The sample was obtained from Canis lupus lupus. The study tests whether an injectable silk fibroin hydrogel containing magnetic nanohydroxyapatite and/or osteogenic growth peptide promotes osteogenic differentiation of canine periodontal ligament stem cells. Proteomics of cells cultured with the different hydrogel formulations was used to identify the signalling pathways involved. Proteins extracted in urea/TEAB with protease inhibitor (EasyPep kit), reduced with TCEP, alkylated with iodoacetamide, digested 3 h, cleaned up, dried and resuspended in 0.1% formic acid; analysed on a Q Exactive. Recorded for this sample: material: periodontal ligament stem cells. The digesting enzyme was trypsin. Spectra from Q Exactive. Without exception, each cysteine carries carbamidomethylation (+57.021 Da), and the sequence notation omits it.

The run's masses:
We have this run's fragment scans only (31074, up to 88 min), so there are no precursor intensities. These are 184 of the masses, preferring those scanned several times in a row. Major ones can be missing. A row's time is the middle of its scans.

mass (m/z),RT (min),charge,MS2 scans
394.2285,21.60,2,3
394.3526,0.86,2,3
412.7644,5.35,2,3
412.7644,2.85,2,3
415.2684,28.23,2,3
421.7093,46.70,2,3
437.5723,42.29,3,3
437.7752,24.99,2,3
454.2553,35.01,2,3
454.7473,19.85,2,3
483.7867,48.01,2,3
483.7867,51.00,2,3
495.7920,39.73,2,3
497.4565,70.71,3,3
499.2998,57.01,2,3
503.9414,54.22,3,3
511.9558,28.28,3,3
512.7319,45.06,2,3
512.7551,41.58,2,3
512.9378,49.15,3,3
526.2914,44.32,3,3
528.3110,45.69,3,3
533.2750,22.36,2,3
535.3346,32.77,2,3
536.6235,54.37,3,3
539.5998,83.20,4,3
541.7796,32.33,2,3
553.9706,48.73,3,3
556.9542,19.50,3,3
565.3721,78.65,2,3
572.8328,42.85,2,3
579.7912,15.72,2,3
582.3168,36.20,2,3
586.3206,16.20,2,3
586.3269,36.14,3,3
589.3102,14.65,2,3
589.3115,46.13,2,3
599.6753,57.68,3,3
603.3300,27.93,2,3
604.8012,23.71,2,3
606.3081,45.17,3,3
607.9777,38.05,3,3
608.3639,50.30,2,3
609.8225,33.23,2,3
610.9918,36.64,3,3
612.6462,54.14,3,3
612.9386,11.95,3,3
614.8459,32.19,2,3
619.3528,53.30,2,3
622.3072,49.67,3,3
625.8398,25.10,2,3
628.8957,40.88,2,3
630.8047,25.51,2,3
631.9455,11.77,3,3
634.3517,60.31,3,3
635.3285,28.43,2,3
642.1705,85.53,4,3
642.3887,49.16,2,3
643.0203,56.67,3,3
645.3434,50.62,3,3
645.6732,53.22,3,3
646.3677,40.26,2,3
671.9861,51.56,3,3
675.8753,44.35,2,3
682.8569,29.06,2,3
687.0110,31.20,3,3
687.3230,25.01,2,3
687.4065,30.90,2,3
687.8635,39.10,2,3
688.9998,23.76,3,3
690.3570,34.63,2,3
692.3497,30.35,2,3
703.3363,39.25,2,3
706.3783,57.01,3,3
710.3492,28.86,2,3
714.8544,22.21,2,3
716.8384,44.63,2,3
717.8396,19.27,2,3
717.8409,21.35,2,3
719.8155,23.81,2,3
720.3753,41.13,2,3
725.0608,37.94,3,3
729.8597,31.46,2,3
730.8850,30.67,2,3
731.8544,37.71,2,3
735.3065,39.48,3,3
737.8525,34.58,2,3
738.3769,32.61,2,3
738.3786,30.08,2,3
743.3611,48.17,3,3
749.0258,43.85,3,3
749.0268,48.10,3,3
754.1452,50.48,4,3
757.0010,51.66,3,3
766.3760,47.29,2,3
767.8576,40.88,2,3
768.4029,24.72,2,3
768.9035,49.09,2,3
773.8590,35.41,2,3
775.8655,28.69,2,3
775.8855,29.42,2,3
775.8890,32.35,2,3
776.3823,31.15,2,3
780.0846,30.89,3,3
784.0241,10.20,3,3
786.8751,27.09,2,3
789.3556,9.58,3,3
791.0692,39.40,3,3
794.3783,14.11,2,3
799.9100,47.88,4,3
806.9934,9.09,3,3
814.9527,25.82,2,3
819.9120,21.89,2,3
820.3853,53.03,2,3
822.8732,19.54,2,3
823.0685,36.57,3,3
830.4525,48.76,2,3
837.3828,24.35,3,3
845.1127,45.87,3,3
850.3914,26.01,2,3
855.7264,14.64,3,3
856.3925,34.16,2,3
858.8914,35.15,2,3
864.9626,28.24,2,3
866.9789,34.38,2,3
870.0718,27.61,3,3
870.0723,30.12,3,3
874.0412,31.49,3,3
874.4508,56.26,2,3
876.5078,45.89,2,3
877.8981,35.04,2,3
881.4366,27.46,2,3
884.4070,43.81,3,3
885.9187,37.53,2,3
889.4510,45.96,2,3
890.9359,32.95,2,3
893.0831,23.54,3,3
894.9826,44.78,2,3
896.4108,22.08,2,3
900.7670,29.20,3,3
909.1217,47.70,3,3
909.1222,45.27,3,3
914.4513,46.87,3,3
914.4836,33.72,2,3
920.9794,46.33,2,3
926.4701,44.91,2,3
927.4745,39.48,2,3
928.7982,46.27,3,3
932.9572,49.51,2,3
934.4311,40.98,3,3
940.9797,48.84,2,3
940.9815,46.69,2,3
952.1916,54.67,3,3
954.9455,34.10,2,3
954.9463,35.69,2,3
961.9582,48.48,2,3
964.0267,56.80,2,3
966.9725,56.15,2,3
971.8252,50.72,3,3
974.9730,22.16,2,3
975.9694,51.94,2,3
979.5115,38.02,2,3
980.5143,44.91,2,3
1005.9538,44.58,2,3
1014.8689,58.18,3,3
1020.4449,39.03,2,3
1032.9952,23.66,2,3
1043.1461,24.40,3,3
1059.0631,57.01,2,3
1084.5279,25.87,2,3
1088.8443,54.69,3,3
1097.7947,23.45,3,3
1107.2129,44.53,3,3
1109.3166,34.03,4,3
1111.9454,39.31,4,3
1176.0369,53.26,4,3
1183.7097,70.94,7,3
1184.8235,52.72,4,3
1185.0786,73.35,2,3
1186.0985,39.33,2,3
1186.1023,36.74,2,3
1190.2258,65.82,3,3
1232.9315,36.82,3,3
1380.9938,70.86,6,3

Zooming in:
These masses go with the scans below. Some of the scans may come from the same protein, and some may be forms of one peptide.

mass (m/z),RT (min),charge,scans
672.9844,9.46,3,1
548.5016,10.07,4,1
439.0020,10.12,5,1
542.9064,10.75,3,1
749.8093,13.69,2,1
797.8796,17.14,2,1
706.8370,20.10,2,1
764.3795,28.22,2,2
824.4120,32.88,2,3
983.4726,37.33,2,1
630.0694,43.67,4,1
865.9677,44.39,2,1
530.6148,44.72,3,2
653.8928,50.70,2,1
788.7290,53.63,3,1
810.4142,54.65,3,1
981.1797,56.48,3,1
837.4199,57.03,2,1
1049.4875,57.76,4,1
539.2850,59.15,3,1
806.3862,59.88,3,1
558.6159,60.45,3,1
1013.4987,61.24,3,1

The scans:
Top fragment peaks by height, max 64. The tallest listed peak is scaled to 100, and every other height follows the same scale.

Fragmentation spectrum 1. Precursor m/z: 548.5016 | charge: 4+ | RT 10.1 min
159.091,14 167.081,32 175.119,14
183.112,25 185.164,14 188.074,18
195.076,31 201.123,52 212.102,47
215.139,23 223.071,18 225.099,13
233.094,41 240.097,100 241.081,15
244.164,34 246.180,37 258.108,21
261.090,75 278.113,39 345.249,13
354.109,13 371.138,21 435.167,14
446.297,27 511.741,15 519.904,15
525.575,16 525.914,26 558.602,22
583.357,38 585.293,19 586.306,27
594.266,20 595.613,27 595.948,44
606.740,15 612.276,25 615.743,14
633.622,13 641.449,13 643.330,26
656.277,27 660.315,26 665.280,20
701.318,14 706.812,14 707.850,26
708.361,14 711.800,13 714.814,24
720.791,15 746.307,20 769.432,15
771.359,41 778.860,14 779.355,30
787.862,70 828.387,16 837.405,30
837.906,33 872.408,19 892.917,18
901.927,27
Top hit: EQMEVCENHQHWHTVVK
Assignment confidence: firm
Source protein: Amyloid beta precursor like protein 2 (APLP2, A0A8C0M5I6)
Fragment ions:
y2+ 246.180
y3+ 345.249
y4+ 446.297
y5+ 583.357
y6+ 769.432
y9++ 586.306
y10++ 643.330
y11++ 707.850
y12++ 787.862
y12+++ 525.575
y13++ 837.405
y13+++ 558.602
y14++ 901.927
b2+ 258.108
y4-NH3++ 215.139
y12-H2O++ 778.860
y12-NH3++ 779.355
y13-H2O++ 828.387
y14-H2O++ 892.917
b2-H2O+ 240.097
b2-NH3+ 241.081
b3-H2O+ 371.138
imm. W 159.091
y12+++ iso1 525.914
y13++ iso1 837.906

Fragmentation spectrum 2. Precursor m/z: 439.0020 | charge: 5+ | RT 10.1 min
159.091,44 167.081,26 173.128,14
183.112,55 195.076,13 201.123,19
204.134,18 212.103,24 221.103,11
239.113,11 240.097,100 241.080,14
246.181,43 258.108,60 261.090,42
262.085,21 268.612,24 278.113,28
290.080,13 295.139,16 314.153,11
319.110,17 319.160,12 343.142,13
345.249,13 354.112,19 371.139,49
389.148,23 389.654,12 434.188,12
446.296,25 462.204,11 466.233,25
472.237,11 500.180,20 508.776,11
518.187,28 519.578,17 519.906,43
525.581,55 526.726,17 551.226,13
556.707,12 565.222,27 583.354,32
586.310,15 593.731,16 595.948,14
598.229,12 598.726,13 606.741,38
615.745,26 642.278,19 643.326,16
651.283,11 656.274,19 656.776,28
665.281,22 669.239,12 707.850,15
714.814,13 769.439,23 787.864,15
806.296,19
Same neutral mass as scan 1, at another charge and at about the same time. Shared peaks include scan 1's y4+, y5+, y6+, y9++, y10++, y11++, y12++ and y12+++.
Top hit: EQMEVCENHQHWHTVVK
Assignment confidence: firm
Source protein: Amyloid beta precursor like protein 2 (APLP2, A0A8C0M5I6)
Fragment ions:
y2+ 246.181
y3+ 345.249
y3++ 173.128
y4+ 446.296
y5+ 583.354
y6+ 769.439
y9++ 586.310
y10++ 643.326
y11++ 707.850
y11+++ 472.237
y12++ 787.864
y12+++ 525.581
b2+ 258.108
b3+ 389.148
b4+ 518.187
y8-H2O++ 508.776
b2-H2O+ 240.097
b2-NH3+ 241.080
b3-H2O+ 371.139
b4-H2O+ 500.180
internal TV-H2O 183.112
internal TV 201.123
internal HT-H2O 221.103
internal HT 239.113
internal ME 261.090
internal CE-CO 262.085
internal CE 290.080
imm. W 159.091

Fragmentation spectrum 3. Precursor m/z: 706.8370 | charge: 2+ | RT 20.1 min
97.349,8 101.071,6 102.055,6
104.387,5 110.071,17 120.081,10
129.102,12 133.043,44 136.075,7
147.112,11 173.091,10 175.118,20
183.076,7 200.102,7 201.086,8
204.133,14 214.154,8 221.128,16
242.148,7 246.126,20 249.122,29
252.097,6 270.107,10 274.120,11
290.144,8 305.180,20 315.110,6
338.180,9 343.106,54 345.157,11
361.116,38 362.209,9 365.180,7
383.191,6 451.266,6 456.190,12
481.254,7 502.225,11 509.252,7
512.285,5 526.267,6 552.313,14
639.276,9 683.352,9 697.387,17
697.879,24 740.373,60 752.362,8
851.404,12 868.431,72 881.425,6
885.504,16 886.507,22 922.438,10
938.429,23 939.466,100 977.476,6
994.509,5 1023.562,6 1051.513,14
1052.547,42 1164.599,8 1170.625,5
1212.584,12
Top hit: EACLAQGMTLYR
Assignment confidence: firm
Source protein: Amyloid beta precursor like protein 2 (APLP2, A0A8C0M5I6)
Fragment ions:
y1+ 175.118
y2+ 338.180
y3+ 451.266
y4+ 552.313
y5+ 683.352
y6+ 740.373
y7+ 868.431
y8+ 939.466
y9+ 1052.547
y10+ 1212.584
b2+ 201.086
b3+ 361.116
y7-NH3+ 851.404
y8-NH3+ 922.438
b2-H2O+ 183.076
b3-H2O+ 343.106
b4-H2O+ 456.190
a1+ 102.055
a2+ 173.091
internal AQ 200.102
internal CL-CO 246.126
internal CL 274.120
internal ACL 345.157
imm. Q 101.071
imm. C(cam) 133.043
imm. Y 136.075

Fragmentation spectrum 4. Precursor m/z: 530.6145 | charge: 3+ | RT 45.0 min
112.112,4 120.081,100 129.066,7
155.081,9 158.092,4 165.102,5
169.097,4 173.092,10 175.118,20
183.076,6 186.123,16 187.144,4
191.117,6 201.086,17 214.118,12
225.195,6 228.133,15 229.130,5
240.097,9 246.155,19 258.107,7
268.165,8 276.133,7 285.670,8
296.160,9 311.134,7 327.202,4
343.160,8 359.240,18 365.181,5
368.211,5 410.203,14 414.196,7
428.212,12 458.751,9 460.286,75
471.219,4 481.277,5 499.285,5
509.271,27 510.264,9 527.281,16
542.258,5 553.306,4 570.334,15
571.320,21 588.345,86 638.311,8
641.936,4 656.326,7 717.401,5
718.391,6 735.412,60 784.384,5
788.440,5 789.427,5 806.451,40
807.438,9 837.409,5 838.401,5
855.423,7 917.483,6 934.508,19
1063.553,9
Top hit: EAINVEQAFQTIAR
Assignment confidence: firm
Source protein: Ras-related protein Rab-7a (RAB7A, P18067)
Fragment ions:
y1+ 175.118
y2+ 246.155
y3+ 359.240
y4+ 460.286
y5+ 588.345
y6+ 735.412
y6++ 368.211
y7+ 806.451
y8+ 934.508
y9+ 1063.553
b2+ 201.086
b4+ 428.212
b5+ 527.281
b6+ 656.326
b7+ 784.384
b8+ 855.423
y1-NH3+ 158.092
y2-NH3+ 229.130
y5-H2O+ 570.334
y5-NH3+ 571.320
y5-H2O++ 285.670
y6-H2O+ 717.401
y6-NH3+ 718.391
y7-H2O+ 788.440
y7-NH3+ 789.427
y8-NH3+ 917.483
y8-H2O++ 458.751
b2-H2O+ 183.076
b3-H2O+ 296.160
b4-H2O+ 410.203
b5-H2O+ 509.271
b6-H2O+ 638.311
b8-H2O+ 837.409
a2+ 173.092
a5+ 499.285
internal NV-CO 186.123
internal NV 214.118
internal IN 228.133
internal EQ-H2O 240.097
internal EQ 258.107
internal FQ 276.133
internal INV 327.202
internal NVE 343.160
internal NVEQ 471.219
imm. F 120.081

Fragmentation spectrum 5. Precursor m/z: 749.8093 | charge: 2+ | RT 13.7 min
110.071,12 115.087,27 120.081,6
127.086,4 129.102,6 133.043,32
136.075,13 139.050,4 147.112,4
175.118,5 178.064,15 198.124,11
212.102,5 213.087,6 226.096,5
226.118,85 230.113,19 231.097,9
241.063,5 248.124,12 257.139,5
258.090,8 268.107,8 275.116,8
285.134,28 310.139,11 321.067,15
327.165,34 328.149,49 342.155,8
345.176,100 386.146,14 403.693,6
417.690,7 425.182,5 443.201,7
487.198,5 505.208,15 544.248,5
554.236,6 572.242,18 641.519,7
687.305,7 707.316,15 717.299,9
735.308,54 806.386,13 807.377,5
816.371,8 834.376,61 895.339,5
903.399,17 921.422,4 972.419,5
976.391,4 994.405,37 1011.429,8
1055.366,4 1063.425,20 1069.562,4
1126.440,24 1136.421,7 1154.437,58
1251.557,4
Top hit: FHGTEYVCCPQT
Assignment confidence: firm
Source protein: Amyloid beta precursor like protein 2 (APLP2, A0A8C0M5I6)
Fragment ions:
y2+ 248.124
y3+ 345.176
y4+ 505.208
b2+ 285.134
b3+ 342.155
b4+ 443.201
b5+ 572.242
b6+ 735.308
b7+ 834.376
b7++ 417.690
b8+ 994.405
b9+ 1154.437
y2-H2O+ 230.113
y2-NH3+ 231.097
y3-H2O+ 327.165
y3-NH3+ 328.149
y4-H2O+ 487.198
b5-H2O+ 554.236
b6-H2O+ 717.299
b7-H2O+ 816.371
b8-H2O+ 976.391
b9-H2O+ 1136.421
a2+ 257.139
a5+ 544.248
a6+ 707.316
a7+ 806.386
a9+ 1126.440
internal PQ-CO 198.124
internal PQ 226.118
internal CP 258.090
internal CC 321.067
internal CPQ 386.146
imm. H 110.071
imm. F 120.081
imm. C(cam) 133.043
imm. Y 136.075

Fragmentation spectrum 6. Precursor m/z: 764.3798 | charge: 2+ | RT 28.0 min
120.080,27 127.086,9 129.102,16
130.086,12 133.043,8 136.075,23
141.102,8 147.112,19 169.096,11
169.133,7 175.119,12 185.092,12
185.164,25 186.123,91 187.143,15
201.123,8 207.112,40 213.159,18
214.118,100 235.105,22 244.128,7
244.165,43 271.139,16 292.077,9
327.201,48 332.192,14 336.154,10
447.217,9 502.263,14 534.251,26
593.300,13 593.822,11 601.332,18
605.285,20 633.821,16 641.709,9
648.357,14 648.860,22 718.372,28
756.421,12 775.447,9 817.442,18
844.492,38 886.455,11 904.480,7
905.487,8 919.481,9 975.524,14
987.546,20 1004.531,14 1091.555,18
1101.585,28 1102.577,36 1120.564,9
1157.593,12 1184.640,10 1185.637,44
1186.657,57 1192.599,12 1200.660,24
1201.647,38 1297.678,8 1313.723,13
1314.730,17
Top hit: SFTTSCPVSAFVPK
Assignment confidence: firm
Source protein: Oxaloacetate tautomerase FAHD1, mitochondrial (A0A8C0PY88)
Fragment ions:
y1+ 147.112
y2+ 244.165
y8+ 844.492
y9+ 1004.531
y10+ 1091.555
y11+ 1192.599
b2+ 235.105
b3+ 336.154
y1-H2O+ 129.102
y1-NH3+ 130.086
a2+ 207.112
imm. F 120.080
imm. C(cam) 133.043

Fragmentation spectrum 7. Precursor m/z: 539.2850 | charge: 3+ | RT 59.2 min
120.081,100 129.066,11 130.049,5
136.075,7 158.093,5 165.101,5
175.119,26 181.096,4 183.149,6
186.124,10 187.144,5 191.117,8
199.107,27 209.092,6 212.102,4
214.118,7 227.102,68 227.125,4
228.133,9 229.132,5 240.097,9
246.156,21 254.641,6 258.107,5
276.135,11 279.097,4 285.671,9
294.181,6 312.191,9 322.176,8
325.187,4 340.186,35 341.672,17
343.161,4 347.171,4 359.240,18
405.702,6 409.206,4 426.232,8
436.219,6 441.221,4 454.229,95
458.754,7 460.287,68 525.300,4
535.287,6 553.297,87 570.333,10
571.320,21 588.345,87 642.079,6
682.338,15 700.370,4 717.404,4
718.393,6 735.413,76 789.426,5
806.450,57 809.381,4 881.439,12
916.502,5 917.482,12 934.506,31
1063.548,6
Against scan 4, this peptide measures about 26.01 Da heavier. Recurring here: that scan's y2+, y3+, y4+, y5+, y6+, y7+, y8+ and y9+. Shifted by that mass: scan 4's b2+ to 227.102, b4+ to 454.229, b5+ to 553.297, b6+ to 682.338, b8+ to 881.439.
Top hit: (+26.02)-EAINVEQAFQTIAR
Assignment confidence: good
Source protein: Ras-related protein Rab-7a (RAB7A, P18067)
Fragment ions:
y1+ 175.119
y2+ 246.156
y3+ 359.240
y4+ 460.287
y5+ 588.345
y6+ 735.413
y7+ 806.450
y8+ 934.506
y9+ 1063.548
b2+ 227.102
b3+ 340.186
b4+ 454.229
b5+ 553.297
b6+ 682.338
b8+ 881.439
y1-NH3+ 158.093
y2-NH3+ 229.132
y5-H2O+ 570.333
y5-NH3+ 571.320
y5-H2O++ 285.671
y6-H2O+ 717.404
y6-NH3+ 718.393
y7-NH3+ 789.426
y8-H2O+ 916.502
y8-NH3+ 917.482
y8-H2O++ 458.754
b2-H2O+ 209.092
b3-H2O+ 322.176
b4-H2O+ 436.219
b5-H2O+ 535.287
a2+ 199.107
a3+ 312.191
a4+ 426.232
a5+ 525.300
internal NV-CO 186.124
internal NV 214.118
internal IN 228.133
internal EQ-H2O 240.097
internal EQ 258.107
internal FQ 276.135
internal NVE 343.161
internal QAF 347.171
imm. F 120.081

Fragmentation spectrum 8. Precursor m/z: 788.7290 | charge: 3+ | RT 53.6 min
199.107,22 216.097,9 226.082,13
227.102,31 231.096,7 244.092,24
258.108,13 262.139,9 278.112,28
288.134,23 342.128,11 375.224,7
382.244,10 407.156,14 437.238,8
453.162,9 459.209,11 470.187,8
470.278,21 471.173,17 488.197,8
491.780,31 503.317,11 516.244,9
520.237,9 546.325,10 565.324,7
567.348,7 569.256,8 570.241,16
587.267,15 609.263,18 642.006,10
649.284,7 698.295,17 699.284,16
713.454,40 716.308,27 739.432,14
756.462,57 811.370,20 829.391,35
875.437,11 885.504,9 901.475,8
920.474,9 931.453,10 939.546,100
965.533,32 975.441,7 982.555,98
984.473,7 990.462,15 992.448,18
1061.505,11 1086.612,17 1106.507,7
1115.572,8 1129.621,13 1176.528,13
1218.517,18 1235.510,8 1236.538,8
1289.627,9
Top hit: QETEVELYNEFPEPIK(+43.01)LDK
Assignment confidence: good
Source protein: Ras-related protein Rab-7a (RAB7A, P18067)
Fragment ions:
y2+ 262.139
y3+ 375.224
y4+ 546.325
y6+ 756.462
y7+ 885.504
y8+ 982.555
y8++ 491.780
y9+ 1129.621
b2+ 258.108
b4+ 488.197
b5+ 587.267
b6+ 716.308
b7+ 829.391
b8+ 992.448
b9+ 1106.507
y6-NH3+ 739.432
y8-NH3+ 965.533
b3-NH3+ 342.128
b4-H2O+ 470.187
b4-NH3+ 471.173
b5-H2O+ 569.256
b5-NH3+ 570.241
b6-H2O+ 698.295
b6-NH3+ 699.284
b10-NH3+ 1218.517
internal PE-CO 199.107
internal NE-CO 216.097
internal NE-H2O 226.082
internal PE 227.102
internal ET 231.096
internal NE 244.092
internal YN 278.112
internal PIK(+43.01) 382.244
internal YNE 407.156
internal PEPI 437.238
internal ETEV 459.209
internal ELYN 520.237

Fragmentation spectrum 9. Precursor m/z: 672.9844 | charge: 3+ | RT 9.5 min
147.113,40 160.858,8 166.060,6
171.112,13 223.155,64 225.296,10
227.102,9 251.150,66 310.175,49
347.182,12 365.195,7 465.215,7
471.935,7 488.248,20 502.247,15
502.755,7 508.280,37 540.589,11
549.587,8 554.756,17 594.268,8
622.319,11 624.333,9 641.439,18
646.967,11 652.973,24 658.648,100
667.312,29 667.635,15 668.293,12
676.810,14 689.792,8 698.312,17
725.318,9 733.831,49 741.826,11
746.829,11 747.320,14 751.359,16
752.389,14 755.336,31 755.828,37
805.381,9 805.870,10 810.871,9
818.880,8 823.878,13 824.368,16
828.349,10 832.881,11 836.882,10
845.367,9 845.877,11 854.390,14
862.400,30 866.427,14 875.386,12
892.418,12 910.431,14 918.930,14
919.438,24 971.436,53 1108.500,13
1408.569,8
Top hit: HLNK(+43.01)MQNHGYENPTYK
Assignment confidence: speculative
Source protein: Amyloid beta precursor like protein 2 (APLP2, A0A8C0M5I6), if the peptide is right
Fragment ions:
y1+ 147.113
y2+ 310.175
y4+ 508.280
y5+ 622.319
y6+ 751.359
y8+ 971.436
y9+ 1108.500
y9++ 554.756
b2+ 251.150
b3+ 365.195
b11++ 698.312
b12++ 755.336
b14++ 854.390
y14-NH3++ 875.386
b3-H2O+ 347.182
b7-NH3+ 892.418
b11-NH3++ 689.792
b12-NH3++ 746.829
b14-NH3++ 845.877
a2+ 223.155
prec-NH3+++ 667.312

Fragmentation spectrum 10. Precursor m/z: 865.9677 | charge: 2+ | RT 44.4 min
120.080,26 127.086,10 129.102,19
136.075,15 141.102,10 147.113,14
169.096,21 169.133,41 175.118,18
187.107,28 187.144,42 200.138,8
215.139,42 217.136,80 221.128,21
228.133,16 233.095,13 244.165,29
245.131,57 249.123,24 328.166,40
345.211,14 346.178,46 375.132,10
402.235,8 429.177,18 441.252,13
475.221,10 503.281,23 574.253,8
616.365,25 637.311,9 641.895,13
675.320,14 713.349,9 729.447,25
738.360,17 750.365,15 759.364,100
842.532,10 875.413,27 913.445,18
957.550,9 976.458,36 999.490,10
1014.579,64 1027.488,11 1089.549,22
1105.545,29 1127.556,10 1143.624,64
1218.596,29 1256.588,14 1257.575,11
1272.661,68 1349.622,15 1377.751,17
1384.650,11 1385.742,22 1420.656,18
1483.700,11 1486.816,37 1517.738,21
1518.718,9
Top hit: IMTLEEGDIILTGTPK
Assignment confidence: firm
Source protein: Oxaloacetate tautomerase FAHD1, mitochondrial (A0A8C0PY88)
Fragment ions:
y1+ 147.113
y2+ 244.165
y3+ 345.211
y4+ 402.235
y5+ 503.281
y6+ 616.365
y7+ 729.447
y8+ 842.532
y9+ 957.550
y10+ 1014.579
y11+ 1143.624
y12+ 1272.661
y13+ 1385.742
b2+ 245.131
b3+ 346.178
y1-H2O+ 129.102
b3-H2O+ 328.166
b4-H2O+ 441.252
a2+ 217.136
internal TL-CO 187.144
internal TL 215.139
internal MT 233.095
internal MTLE 475.221
Likely co-fragmented peptide: DVPAMEITHTFWER (2+), giving y1+ 175.118, y4+ 637.311, y6+ 875.413, y7+ 976.458, y8+ 1089.549, y10+ 1349.622, y11+ 1420.656

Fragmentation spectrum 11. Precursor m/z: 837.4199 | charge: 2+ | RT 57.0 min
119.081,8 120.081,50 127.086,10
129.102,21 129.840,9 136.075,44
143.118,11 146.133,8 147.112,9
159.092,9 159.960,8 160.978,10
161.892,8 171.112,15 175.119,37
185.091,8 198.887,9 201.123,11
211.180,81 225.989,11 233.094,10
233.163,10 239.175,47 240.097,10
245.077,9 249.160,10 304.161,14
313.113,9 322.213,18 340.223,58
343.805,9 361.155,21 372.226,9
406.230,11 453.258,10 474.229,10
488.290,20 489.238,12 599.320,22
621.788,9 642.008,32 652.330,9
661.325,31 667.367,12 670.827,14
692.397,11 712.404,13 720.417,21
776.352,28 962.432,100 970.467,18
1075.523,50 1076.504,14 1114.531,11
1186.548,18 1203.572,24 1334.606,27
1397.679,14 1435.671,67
Top hit: (+26.02)-LVTMQIWDTAGQER
Assignment confidence: good
Source protein: Ras-related protein Rab-7a (RAB7A, P18067)
Fragment ions:
y1+ 175.119
y2+ 304.161
y4+ 489.238
y6+ 661.325
y7+ 776.352
y8+ 962.432
y9+ 1075.523
y10+ 1203.572
y11+ 1334.606
y12+ 1435.671
b2+ 239.175
b3+ 340.223
b5+ 599.320
b6+ 712.404
y10-NH3+ 1186.548
b3-H2O+ 322.213
b4-H2O+ 453.258
a2+ 211.180
internal VT 201.123
internal TM 233.094
internal TMQ 361.155
imm. W 159.092

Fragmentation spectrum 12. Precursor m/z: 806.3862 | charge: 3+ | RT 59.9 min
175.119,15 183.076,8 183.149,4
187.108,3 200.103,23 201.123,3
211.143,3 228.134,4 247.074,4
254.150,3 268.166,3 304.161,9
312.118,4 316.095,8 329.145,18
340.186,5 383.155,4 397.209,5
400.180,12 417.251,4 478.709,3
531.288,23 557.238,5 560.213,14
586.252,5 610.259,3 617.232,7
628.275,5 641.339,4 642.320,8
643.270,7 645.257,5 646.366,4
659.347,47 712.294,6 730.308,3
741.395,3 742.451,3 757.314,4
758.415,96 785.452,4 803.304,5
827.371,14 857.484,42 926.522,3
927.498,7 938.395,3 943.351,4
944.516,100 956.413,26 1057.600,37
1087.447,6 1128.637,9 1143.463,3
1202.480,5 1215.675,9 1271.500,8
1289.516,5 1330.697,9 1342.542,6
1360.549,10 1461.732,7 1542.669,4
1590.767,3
Top hit: AQEACGPLEMDSALSVVQNLER
Assignment confidence: firm
Source protein: Talin 1 (TLN1, A0A8C0SER8)
Fragment ions:
y1+ 175.119
y2+ 304.161
y4+ 531.288
y5+ 659.347
y6+ 758.415
y7+ 857.484
y8+ 944.516
y9+ 1057.600
y10+ 1128.637
y11+ 1215.675
y12+ 1330.697
y13+ 1461.732
y14+ 1590.767
b2+ 200.103
b3+ 329.145
b4+ 400.180
b5+ 560.213
b6+ 617.232
b8+ 827.371
b9+ 956.413
b10+ 1087.447
b11+ 1202.480
b12+ 1289.516
b13+ 1360.549
y5-H2O+ 641.339
y5-NH3+ 642.320
y6-NH3+ 741.395
b2-NH3+ 183.076
b3-NH3+ 312.118
b4-NH3+ 383.155
b9-H2O+ 938.395
b12-H2O+ 1271.500
b13-H2O+ 1342.542
internal PL-CO 183.149
internal SV 187.108
internal LS 201.123
internal PL 211.143
internal VQ 228.134
internal MD 247.074
internal GPL 268.166
internal PLE 340.186
internal GPLE 397.209
internal PLEMD 586.252

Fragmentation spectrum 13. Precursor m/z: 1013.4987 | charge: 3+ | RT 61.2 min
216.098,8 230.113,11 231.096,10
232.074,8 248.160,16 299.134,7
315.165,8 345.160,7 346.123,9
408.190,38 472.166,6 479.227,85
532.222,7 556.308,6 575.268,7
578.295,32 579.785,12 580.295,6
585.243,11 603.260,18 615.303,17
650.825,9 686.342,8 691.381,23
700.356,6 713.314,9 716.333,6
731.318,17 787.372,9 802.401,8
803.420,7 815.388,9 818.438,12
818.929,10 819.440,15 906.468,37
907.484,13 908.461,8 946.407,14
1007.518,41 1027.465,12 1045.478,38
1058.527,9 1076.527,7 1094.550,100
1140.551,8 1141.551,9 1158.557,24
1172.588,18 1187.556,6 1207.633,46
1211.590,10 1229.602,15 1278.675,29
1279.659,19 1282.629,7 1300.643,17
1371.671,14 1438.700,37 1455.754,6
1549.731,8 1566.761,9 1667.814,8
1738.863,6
Top hit: TEDSGLQSQVIAAATQCALSTSQLVACTK
Assignment confidence: firm
Source protein: Talin 1 (TLN1, A0A8C0SER8)
Fragment ions:
y2+ 248.160
y3+ 408.190
y4+ 479.227
y5+ 578.295
y6+ 691.381
y7+ 819.440
y8+ 906.468
y9+ 1007.518
y10+ 1094.550
y11+ 1207.633
y12+ 1278.675
y13+ 1438.700
y14+ 1566.761
y15+ 1667.814
b2+ 231.096
b3+ 346.123
b6+ 603.260
b7+ 731.318
b9+ 946.407
b10+ 1045.478
b11+ 1158.557
b12+ 1229.602
b13+ 1300.643
b14+ 1371.671
y14-NH3+ 1549.731
b5-H2O+ 472.166
b7-H2O+ 713.314
b10-H2O+ 1027.465
b11-H2O+ 1140.551
b12-H2O+ 1211.590
b13-H2O+ 1282.629
a6+ 575.268
internal QS 216.098
internal TQ 230.113
internal CA 232.074
internal SQV 315.165
internal CAL 345.160
b11-H2O+ iso1 1141.551

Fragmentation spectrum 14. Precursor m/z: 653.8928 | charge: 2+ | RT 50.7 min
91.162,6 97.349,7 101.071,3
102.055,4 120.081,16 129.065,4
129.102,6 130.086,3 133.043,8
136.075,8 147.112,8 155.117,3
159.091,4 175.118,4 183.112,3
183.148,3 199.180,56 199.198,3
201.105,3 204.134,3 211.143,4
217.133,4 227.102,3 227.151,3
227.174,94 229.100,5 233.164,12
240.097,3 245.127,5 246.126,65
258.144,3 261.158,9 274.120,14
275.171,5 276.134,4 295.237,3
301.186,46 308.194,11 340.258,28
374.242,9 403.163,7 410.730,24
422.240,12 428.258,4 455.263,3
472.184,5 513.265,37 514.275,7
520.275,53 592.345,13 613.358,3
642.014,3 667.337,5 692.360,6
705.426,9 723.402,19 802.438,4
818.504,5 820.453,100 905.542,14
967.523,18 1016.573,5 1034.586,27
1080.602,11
Top hit: IIIFPPIPDPGK
Assignment confidence: firm
Source protein: Interleukin-13 receptor subunit alpha-1 (IL13RA1, A0A8C0YXT3)
Fragment ions:
y1+ 147.112
y2+ 204.134
y3+ 301.186
y5+ 513.265
y7+ 723.402
y8+ 820.453
y8++ 410.730
y9+ 967.523
y10+ 1080.602
b2+ 227.174
b3+ 340.258
y1-H2O+ 129.102
y1-NH3+ 130.086
y8-H2O+ 802.438
a2+ 199.180
internal PI-CO 183.148
internal PI 211.143
internal FP-CO 217.133
internal IF-CO 233.164
internal FP 245.127
internal IF 261.158
internal PPI 308.194
internal IIF 374.242
internal IFPP 455.263
internal PPIPD 520.275
imm. F 120.081
Likely co-fragmented peptide: CIESLIAVFQK (2+), giving b2+ 274.120, y2+ 275.171, b3+ 403.163, y3+ 422.240, y5+ 592.345, y6+ 705.426, y8+ 905.542, y9+ 1034.586

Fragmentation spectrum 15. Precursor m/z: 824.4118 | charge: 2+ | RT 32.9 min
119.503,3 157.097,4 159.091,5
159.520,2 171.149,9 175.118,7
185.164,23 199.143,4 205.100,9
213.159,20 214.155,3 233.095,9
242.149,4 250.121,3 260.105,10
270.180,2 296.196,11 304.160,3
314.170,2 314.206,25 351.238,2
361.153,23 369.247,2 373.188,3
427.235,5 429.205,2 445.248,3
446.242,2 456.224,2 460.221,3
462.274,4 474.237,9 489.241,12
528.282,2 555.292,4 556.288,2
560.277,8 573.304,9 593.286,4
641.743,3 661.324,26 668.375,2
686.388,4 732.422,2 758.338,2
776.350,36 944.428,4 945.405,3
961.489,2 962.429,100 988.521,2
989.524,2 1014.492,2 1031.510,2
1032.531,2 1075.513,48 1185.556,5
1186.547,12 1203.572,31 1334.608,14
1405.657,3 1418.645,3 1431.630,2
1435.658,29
Relative to scan 11, this peptide measures about 26.02 Da lighter. Recurring here: scan 11's y4+, y6+, y7+, y8+, y9+, y10+, y11+ and y12+. Shifted by that mass: scan 11's b2+ to 213.159, b3+ to 314.206, b5+ to 573.304, b6+ to 686.388.
Top hit: LVTMQIWDTAGQER
Assignment confidence: firm
Source protein: Ras-related protein Rab-7a (RAB7A, P18067)
Fragment ions:
y1+ 175.118
y2+ 304.160
y4+ 489.241
y5+ 560.277
y6+ 661.324
y7+ 776.350
y8+ 962.429
y9+ 1075.513
y10+ 1203.572
y11+ 1334.608
y12+ 1435.658
b2+ 213.159
b3+ 314.206
b4+ 445.248
b5+ 573.304
b6+ 686.388
y7-H2O+ 758.338
y8-H2O+ 944.428
y8-NH3+ 945.405
y10-H2O+ 1185.556
y10-NH3+ 1186.547
y10-H2O++ 593.286
b3-H2O+ 296.196
b4-H2O+ 427.235
b5-H2O+ 555.292
b6-H2O+ 668.375
a2+ 185.164
internal TM-CO 205.100
internal QI-CO 214.155
internal TM 233.095
internal QI 242.149
internal MQ 260.105
internal TMQ 361.153
internal MQI 373.188
internal VTMQ 460.221
internal TMQI 474.237
imm. W 159.091

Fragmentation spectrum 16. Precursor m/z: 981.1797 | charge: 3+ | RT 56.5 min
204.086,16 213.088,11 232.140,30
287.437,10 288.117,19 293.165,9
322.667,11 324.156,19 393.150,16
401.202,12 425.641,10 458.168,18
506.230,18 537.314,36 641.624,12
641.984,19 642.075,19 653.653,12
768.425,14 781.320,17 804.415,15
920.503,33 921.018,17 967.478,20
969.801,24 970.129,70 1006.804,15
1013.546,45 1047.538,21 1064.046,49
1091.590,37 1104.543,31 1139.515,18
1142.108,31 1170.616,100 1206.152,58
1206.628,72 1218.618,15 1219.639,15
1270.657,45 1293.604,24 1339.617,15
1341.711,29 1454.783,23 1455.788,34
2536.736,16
Top hit: ESALEAGTGVADLTPERDESTLSILPLR with an M+1 precursor
Assignment confidence: good
Source protein: Dystonin (DST, A0A8C0N4J9)
Fragment ions:
y16++ 920.503
y18++ 1013.546
y20++ 1091.590
y21++ 1142.108
y22++ 1170.616
y23++ 1206.152
y24++ 1270.657
b3+ 288.117
b4+ 401.202

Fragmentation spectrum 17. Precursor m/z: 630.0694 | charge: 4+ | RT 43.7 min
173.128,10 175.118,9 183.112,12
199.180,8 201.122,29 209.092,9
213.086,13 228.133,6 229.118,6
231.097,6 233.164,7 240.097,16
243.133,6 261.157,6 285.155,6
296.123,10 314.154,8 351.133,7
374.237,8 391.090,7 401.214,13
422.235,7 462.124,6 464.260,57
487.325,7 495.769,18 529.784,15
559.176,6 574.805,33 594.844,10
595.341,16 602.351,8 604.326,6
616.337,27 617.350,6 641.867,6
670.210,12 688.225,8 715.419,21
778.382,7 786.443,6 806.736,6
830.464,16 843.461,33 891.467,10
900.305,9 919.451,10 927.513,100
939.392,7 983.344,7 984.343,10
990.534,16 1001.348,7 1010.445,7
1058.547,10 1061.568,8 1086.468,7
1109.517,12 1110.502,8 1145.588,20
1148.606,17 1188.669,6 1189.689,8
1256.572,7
Top hit: VANILHDDCAFLSAFGAVSKPER
Assignment confidence: firm
Source protein: Endoplasmic reticulum resident protein 44 (ERP44, A0A8C0P2G7)
Fragment ions:
y1+ 175.118
y3+ 401.214
y5+ 616.337
y6+ 715.419
y7+ 786.443
y8+ 843.461
y8++ 422.235
y9+ 990.534
y9++ 495.769
y10+ 1061.568
y11+ 1148.606
y11++ 574.805
y22+++ 806.736
b3+ 285.155
b10+ 1109.517
b11+ 1256.572
internal GAV 228.133
internal DDC 391.090
internal DDCA 462.124

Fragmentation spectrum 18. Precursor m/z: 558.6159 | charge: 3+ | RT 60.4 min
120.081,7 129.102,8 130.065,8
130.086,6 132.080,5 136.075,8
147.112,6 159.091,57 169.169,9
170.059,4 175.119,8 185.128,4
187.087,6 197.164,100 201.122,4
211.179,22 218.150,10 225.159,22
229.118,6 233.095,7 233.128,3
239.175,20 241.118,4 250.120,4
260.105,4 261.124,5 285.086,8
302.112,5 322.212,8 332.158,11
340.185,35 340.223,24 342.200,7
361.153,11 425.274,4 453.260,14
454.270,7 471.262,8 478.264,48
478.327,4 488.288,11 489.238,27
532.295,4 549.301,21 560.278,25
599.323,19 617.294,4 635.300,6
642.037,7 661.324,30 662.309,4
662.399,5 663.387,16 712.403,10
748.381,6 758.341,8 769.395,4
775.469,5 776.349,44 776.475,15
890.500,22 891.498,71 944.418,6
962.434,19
The same neutral mass as scan 11, in a different charge state, but 3 min later. Shared peaks include that scan's b3+, b5+, b6+, y1+, y4+, y6+, y7+ and y8+.
Top hit: (+26.02)-LVTMQIWDTAGQER
Assignment confidence: good
Source protein: Ras-related protein Rab-7a (RAB7A, P18067)
Fragment ions:
y1+ 175.119
y4+ 489.238
y5+ 560.278
y6+ 661.324
y7+ 776.349
y8+ 962.434
b2+ 239.175
b3+ 340.223
b4+ 471.262
b5+ 599.323
b6+ 712.403
y7-H2O+ 758.341
y8-H2O+ 944.418
b3-H2O+ 322.212
a2+ 211.179
internal TMQ 361.153
imm. W 159.091

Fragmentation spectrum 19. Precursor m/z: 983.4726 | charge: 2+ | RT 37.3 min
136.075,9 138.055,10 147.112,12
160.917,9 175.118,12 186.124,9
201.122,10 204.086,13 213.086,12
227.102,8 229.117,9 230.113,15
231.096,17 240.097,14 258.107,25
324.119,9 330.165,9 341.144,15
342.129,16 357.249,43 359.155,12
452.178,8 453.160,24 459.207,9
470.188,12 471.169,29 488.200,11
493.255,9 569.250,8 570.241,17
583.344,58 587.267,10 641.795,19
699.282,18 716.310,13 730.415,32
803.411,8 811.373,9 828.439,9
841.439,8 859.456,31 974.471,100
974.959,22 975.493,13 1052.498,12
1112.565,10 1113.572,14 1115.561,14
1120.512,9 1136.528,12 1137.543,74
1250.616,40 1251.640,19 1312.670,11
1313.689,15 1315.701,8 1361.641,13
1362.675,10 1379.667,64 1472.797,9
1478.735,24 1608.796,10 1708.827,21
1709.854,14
Against scan 8, the neutral mass is about 398.23 Da lighter. Shared peaks include scan 8's b2+, b4+, b5+ and b6+.
Top hit: QETEVELYN(+0.98)EFPEPIK
Assignment confidence: firm
Source protein: Ras-related protein Rab-7a (RAB7A, P18067)
Fragment ions:
y1+ 147.112
y3+ 357.249
y5+ 583.344
y6+ 730.415
y7+ 859.456
y8+ 974.471
y9+ 1137.543
y10+ 1250.616
y11+ 1379.667
y12+ 1478.735
y14+ 1708.827
b2+ 258.107
b3+ 359.155
b4+ 488.200
b5+ 587.267
b6+ 716.310
y7-H2O+ 841.439
y9-NH3+ 1120.512
b2-H2O+ 240.097
b3-H2O+ 341.144
b3-NH3+ 342.129
b4-H2O+ 470.188
b4-NH3+ 471.169
b5-H2O+ 569.250
b5-NH3+ 570.241
b6-NH3+ 699.282
b7-H2O+ 811.373
a2+ 230.113
prec-NH3++ 974.959
internal EV-CO 201.122
internal ET-H2O 213.086
internal PE 227.102
internal EV 229.117
internal ET 231.096
internal TEV 330.165
internal ETEV 459.207
imm. Y 136.075

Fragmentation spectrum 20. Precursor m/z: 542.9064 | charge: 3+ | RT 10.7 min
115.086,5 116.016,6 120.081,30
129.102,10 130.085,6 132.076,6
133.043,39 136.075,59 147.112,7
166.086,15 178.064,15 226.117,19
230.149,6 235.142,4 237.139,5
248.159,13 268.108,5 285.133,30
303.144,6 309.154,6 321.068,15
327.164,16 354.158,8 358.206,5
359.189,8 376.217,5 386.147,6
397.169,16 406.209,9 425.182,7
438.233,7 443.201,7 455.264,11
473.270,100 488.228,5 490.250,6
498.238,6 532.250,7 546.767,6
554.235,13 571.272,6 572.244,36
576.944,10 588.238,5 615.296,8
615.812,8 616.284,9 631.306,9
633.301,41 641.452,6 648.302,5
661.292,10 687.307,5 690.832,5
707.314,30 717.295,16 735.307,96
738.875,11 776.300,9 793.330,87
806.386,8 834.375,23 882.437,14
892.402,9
Compared with scan 5, the neutral mass is about 128.09 Da heavier. The peaks in common include that scan's b2+, b4+, b5+, b6+ and b7+. Moved by the same mass: that scan's y2+ to 376.217 (y3+ here), y3+ to 473.270 (y4+ here), y4+ to 633.301 (y5+ here).
Top hit: FHGTEYVCCPQTK
Assignment confidence: firm
Source protein: Amyloid beta precursor like protein 2 (APLP2, A0A8C0M5I6)
Fragment ions:
y1+ 147.112
y2+ 248.159
y3+ 376.217
y4+ 473.270
y4++ 237.139
y5+ 633.301
y6+ 793.330
y6++ 397.169
y7+ 892.402
b2+ 285.133
b4+ 443.201
b5+ 572.244
b6+ 735.307
b7+ 834.375
y1-H2O+ 129.102
y1-NH3+ 130.085
y2-H2O+ 230.149
y3-H2O+ 358.206
y3-NH3+ 359.189
y4-H2O+ 455.264
y6-NH3+ 776.300
b5-H2O+ 554.235
b6-H2O+ 717.295
a6+ 707.314
internal PQ 226.117
internal PQT-H2O 309.154
internal CC 321.068
internal PQT 327.164
internal CPQ 386.147
imm. F 120.081
imm. C(cam) 133.043
imm. Y 136.075

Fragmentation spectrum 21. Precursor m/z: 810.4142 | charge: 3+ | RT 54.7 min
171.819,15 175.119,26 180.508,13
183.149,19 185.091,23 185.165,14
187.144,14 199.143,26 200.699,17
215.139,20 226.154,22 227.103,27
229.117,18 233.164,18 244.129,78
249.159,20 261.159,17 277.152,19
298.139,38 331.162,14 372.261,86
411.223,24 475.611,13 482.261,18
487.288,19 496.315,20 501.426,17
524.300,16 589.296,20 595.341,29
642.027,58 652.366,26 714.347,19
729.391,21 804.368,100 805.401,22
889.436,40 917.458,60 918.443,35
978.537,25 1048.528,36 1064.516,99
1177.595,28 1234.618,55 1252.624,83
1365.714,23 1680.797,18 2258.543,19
Top hit: IPEALAGPPSDFGLFLSDDDPKK
Assignment confidence: firm
Source protein: Talin 1 (TLN1, A0A8C0SER8)
Fragment ions:
y3+ 372.261
y4+ 487.288
y7+ 804.368
y8+ 917.458
y9+ 1064.516
y10+ 1177.595
y11+ 1234.618
y15+ 1680.797
y16++ 889.436
b4+ 411.223
b5+ 524.300
b6+ 595.341
b7+ 652.366
b11+ 1048.528
b13+ 1252.624
b14+ 1365.714
a2+ 183.149
a5+ 496.315
internal PS 185.091
internal PK 226.154
internal PE 227.103
internal LF-CO 233.164
internal LF 261.159
internal PEA 298.139
internal PEALA 482.261

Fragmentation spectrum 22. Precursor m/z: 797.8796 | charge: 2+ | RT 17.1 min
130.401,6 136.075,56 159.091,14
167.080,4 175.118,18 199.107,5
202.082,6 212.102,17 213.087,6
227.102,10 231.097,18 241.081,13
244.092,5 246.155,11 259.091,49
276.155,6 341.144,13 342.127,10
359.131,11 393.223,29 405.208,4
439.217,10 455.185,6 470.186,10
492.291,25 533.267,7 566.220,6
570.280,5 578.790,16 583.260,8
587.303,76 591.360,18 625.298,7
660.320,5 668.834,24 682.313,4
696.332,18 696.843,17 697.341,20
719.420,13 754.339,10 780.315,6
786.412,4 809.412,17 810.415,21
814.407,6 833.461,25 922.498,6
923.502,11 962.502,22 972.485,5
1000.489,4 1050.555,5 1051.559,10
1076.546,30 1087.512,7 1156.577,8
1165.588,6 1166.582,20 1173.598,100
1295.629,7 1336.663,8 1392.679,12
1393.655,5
Top hit: EEYPNENQVVFAR
Assignment confidence: firm
Source protein: Endoplasmic reticulum resident protein 44 (ERP44, A0A8C0P2G7)
Fragment ions:
y1+ 175.118
y2+ 246.155
y3+ 393.223
y4+ 492.291
y5+ 591.360
y6+ 719.420
y7+ 833.461
y8+ 962.502
y9+ 1076.546
y10+ 1173.598
y10++ 587.303
y11+ 1336.663
y11++ 668.834
b2+ 259.091
y10-NH3+ 1156.577
y10-NH3++ 578.790
y11-NH3++ 660.320
b2-H2O+ 241.081
a2+ 231.097
internal PN 212.102
internal NE 244.092
internal PNE 341.144
internal PNEN 455.185
internal PNENQV 682.313
imm. Y 136.075

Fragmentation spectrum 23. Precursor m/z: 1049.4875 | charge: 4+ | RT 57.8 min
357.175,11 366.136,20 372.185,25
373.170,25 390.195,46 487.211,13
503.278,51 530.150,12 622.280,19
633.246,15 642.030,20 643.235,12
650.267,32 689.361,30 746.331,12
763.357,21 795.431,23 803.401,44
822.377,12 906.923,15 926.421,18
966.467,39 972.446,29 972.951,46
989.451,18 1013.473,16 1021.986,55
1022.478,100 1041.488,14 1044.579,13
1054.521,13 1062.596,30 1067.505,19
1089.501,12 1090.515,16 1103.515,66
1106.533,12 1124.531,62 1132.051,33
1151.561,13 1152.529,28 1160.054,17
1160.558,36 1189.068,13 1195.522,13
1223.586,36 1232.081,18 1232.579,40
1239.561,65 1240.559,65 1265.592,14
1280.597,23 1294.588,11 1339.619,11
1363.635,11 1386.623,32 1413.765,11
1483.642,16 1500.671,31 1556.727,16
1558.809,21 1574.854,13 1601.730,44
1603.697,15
Top hit: YSGDNIIYKPPGHSAPDMVYLGSMTNFDGTYNWIQDK
Assignment confidence: firm
Source protein: Endoplasmic reticulum resident protein 44 (ERP44, A0A8C0P2G7)
Fragment ions:
y3+ 390.195
y4+ 503.278
y5+ 689.361
y6+ 803.401
y7+ 966.467
y8+ 1067.505
y9+ 1124.531
y10+ 1239.561
y11+ 1386.623
y12+ 1500.671
y13+ 1601.730
y29+++ 1090.515
b6+ 650.267
b7+ 763.357
b8+ 926.421
b9+ 1054.521
b10+ 1151.561
b17++ 906.923
b18++ 972.446
b19++ 1021.986
b20++ 1103.515
b21++ 1160.054
b23++ 1232.081
y3-H2O+ 372.185
y3-NH3+ 373.170
y9-H2O+ 1106.533
y12-NH3+ 1483.642
y21-H2O++ 1240.559
b6-NH3+ 633.246
b7-NH3+ 746.331
b19-NH3++ 1013.473
b23-NH3++ 1223.586
b25-NH3++ 1339.619
a6+ 622.280
internal IQD 357.175
b18++ iso1 972.951
b21++ iso1 1160.558
b23++ iso1 1232.579

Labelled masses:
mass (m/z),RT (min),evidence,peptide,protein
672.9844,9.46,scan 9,HLNK(+43.01)MQNHGYENPTYK (only a guess),"APLP2, if the peptide is right"
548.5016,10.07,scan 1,EQMEVCENHQHWHTVVK,APLP2
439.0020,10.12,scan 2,EQMEVCENHQHWHTVVK,APLP2
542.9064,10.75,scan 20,FHGTEYVCCPQTK,APLP2
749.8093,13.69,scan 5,FHGTEYVCCPQT,APLP2
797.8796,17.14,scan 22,EEYPNENQVVFAR,ERP44
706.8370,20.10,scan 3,EACLAQGMTLYR,APLP2
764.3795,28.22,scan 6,SFTTSCPVSAFVPK,"Oxaloacetate tautomerase FAHD1, mitochondrial (A0A8C0PY88)"
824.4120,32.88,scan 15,LVTMQIWDTAGQER,RAB7A
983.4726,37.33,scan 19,QETEVELYN(+0.98)EFPEPIK,RAB7A
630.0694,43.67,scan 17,VANILHDDCAFLSAFGAVSKPER,ERP44
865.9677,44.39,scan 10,IMTLEEGDIILTGTPK,"Oxaloacetate tautomerase FAHD1, mitochondrial (A0A8C0PY88)"
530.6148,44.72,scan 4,EAINVEQAFQTIAR,RAB7A
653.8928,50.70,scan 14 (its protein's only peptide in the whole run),IIIFPPIPDPGK,IL13RA1 (rests on one peptide)
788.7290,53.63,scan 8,QETEVELYNEFPEPIK(+43.01)LDK,RAB7A
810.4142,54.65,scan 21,IPEALAGPPSDFGLFLSDDDPKK,TLN1
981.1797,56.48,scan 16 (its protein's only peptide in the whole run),ESALEAGTGVADLTPERDESTLSILPLR with an M+1 precursor,DST (rests on one peptide)
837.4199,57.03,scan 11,(+26.02)-LVTMQIWDTAGQER,RAB7A
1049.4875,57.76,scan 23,YSGDNIIYKPPGHSAPDMVYLGSMTNFDGTYNWIQDK,ERP44
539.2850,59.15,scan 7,(+26.02)-EAINVEQAFQTIAR,RAB7A
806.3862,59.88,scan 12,AQEACGPLEMDSALSVVQNLER,TLN1
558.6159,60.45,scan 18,(+26.02)-LVTMQIWDTAGQER,RAB7A
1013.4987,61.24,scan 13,TEDSGLQSQVIAAATQCALSTSQLVACTK,TLN1

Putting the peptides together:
- Scans 1, 2, 3, 5 and 20: 4 peptides of Amyloid beta precursor like protein 2 (APLP2, A0A8C0M5I6). These scans cover residues 155-183 and 195-207 of its 763 residues. Scan 9 may belong here too.
- Scans 4, 7, 8, 11, 15, 18 and 19: 4 peptides of Ras-related protein Rab-7a (RAB7A, P18067). These scans cover residues 56-69, 158-171 and 176-194 of its 207 residues.
- Scans 6 and 10: 2 peptides of Oxaloacetate tautomerase FAHD1, mitochondrial (A0A8C0PY88). These scans cover residues 123-136 and 178-193 of its 226 residues.
- Scans 12, 13 and 21: 3 peptides of Talin 1 (TLN1, A0A8C0SER8). These scans cover residues 36-58, 710-738 and 1058-1079 of its 2558 residues.
- Scans 17, 22 and 23: 3 peptides of Endoplasmic reticulum resident protein 44 (ERP44, A0A8C0P2G7). These scans cover residues 147-159 and 251-310 of its 476 residues.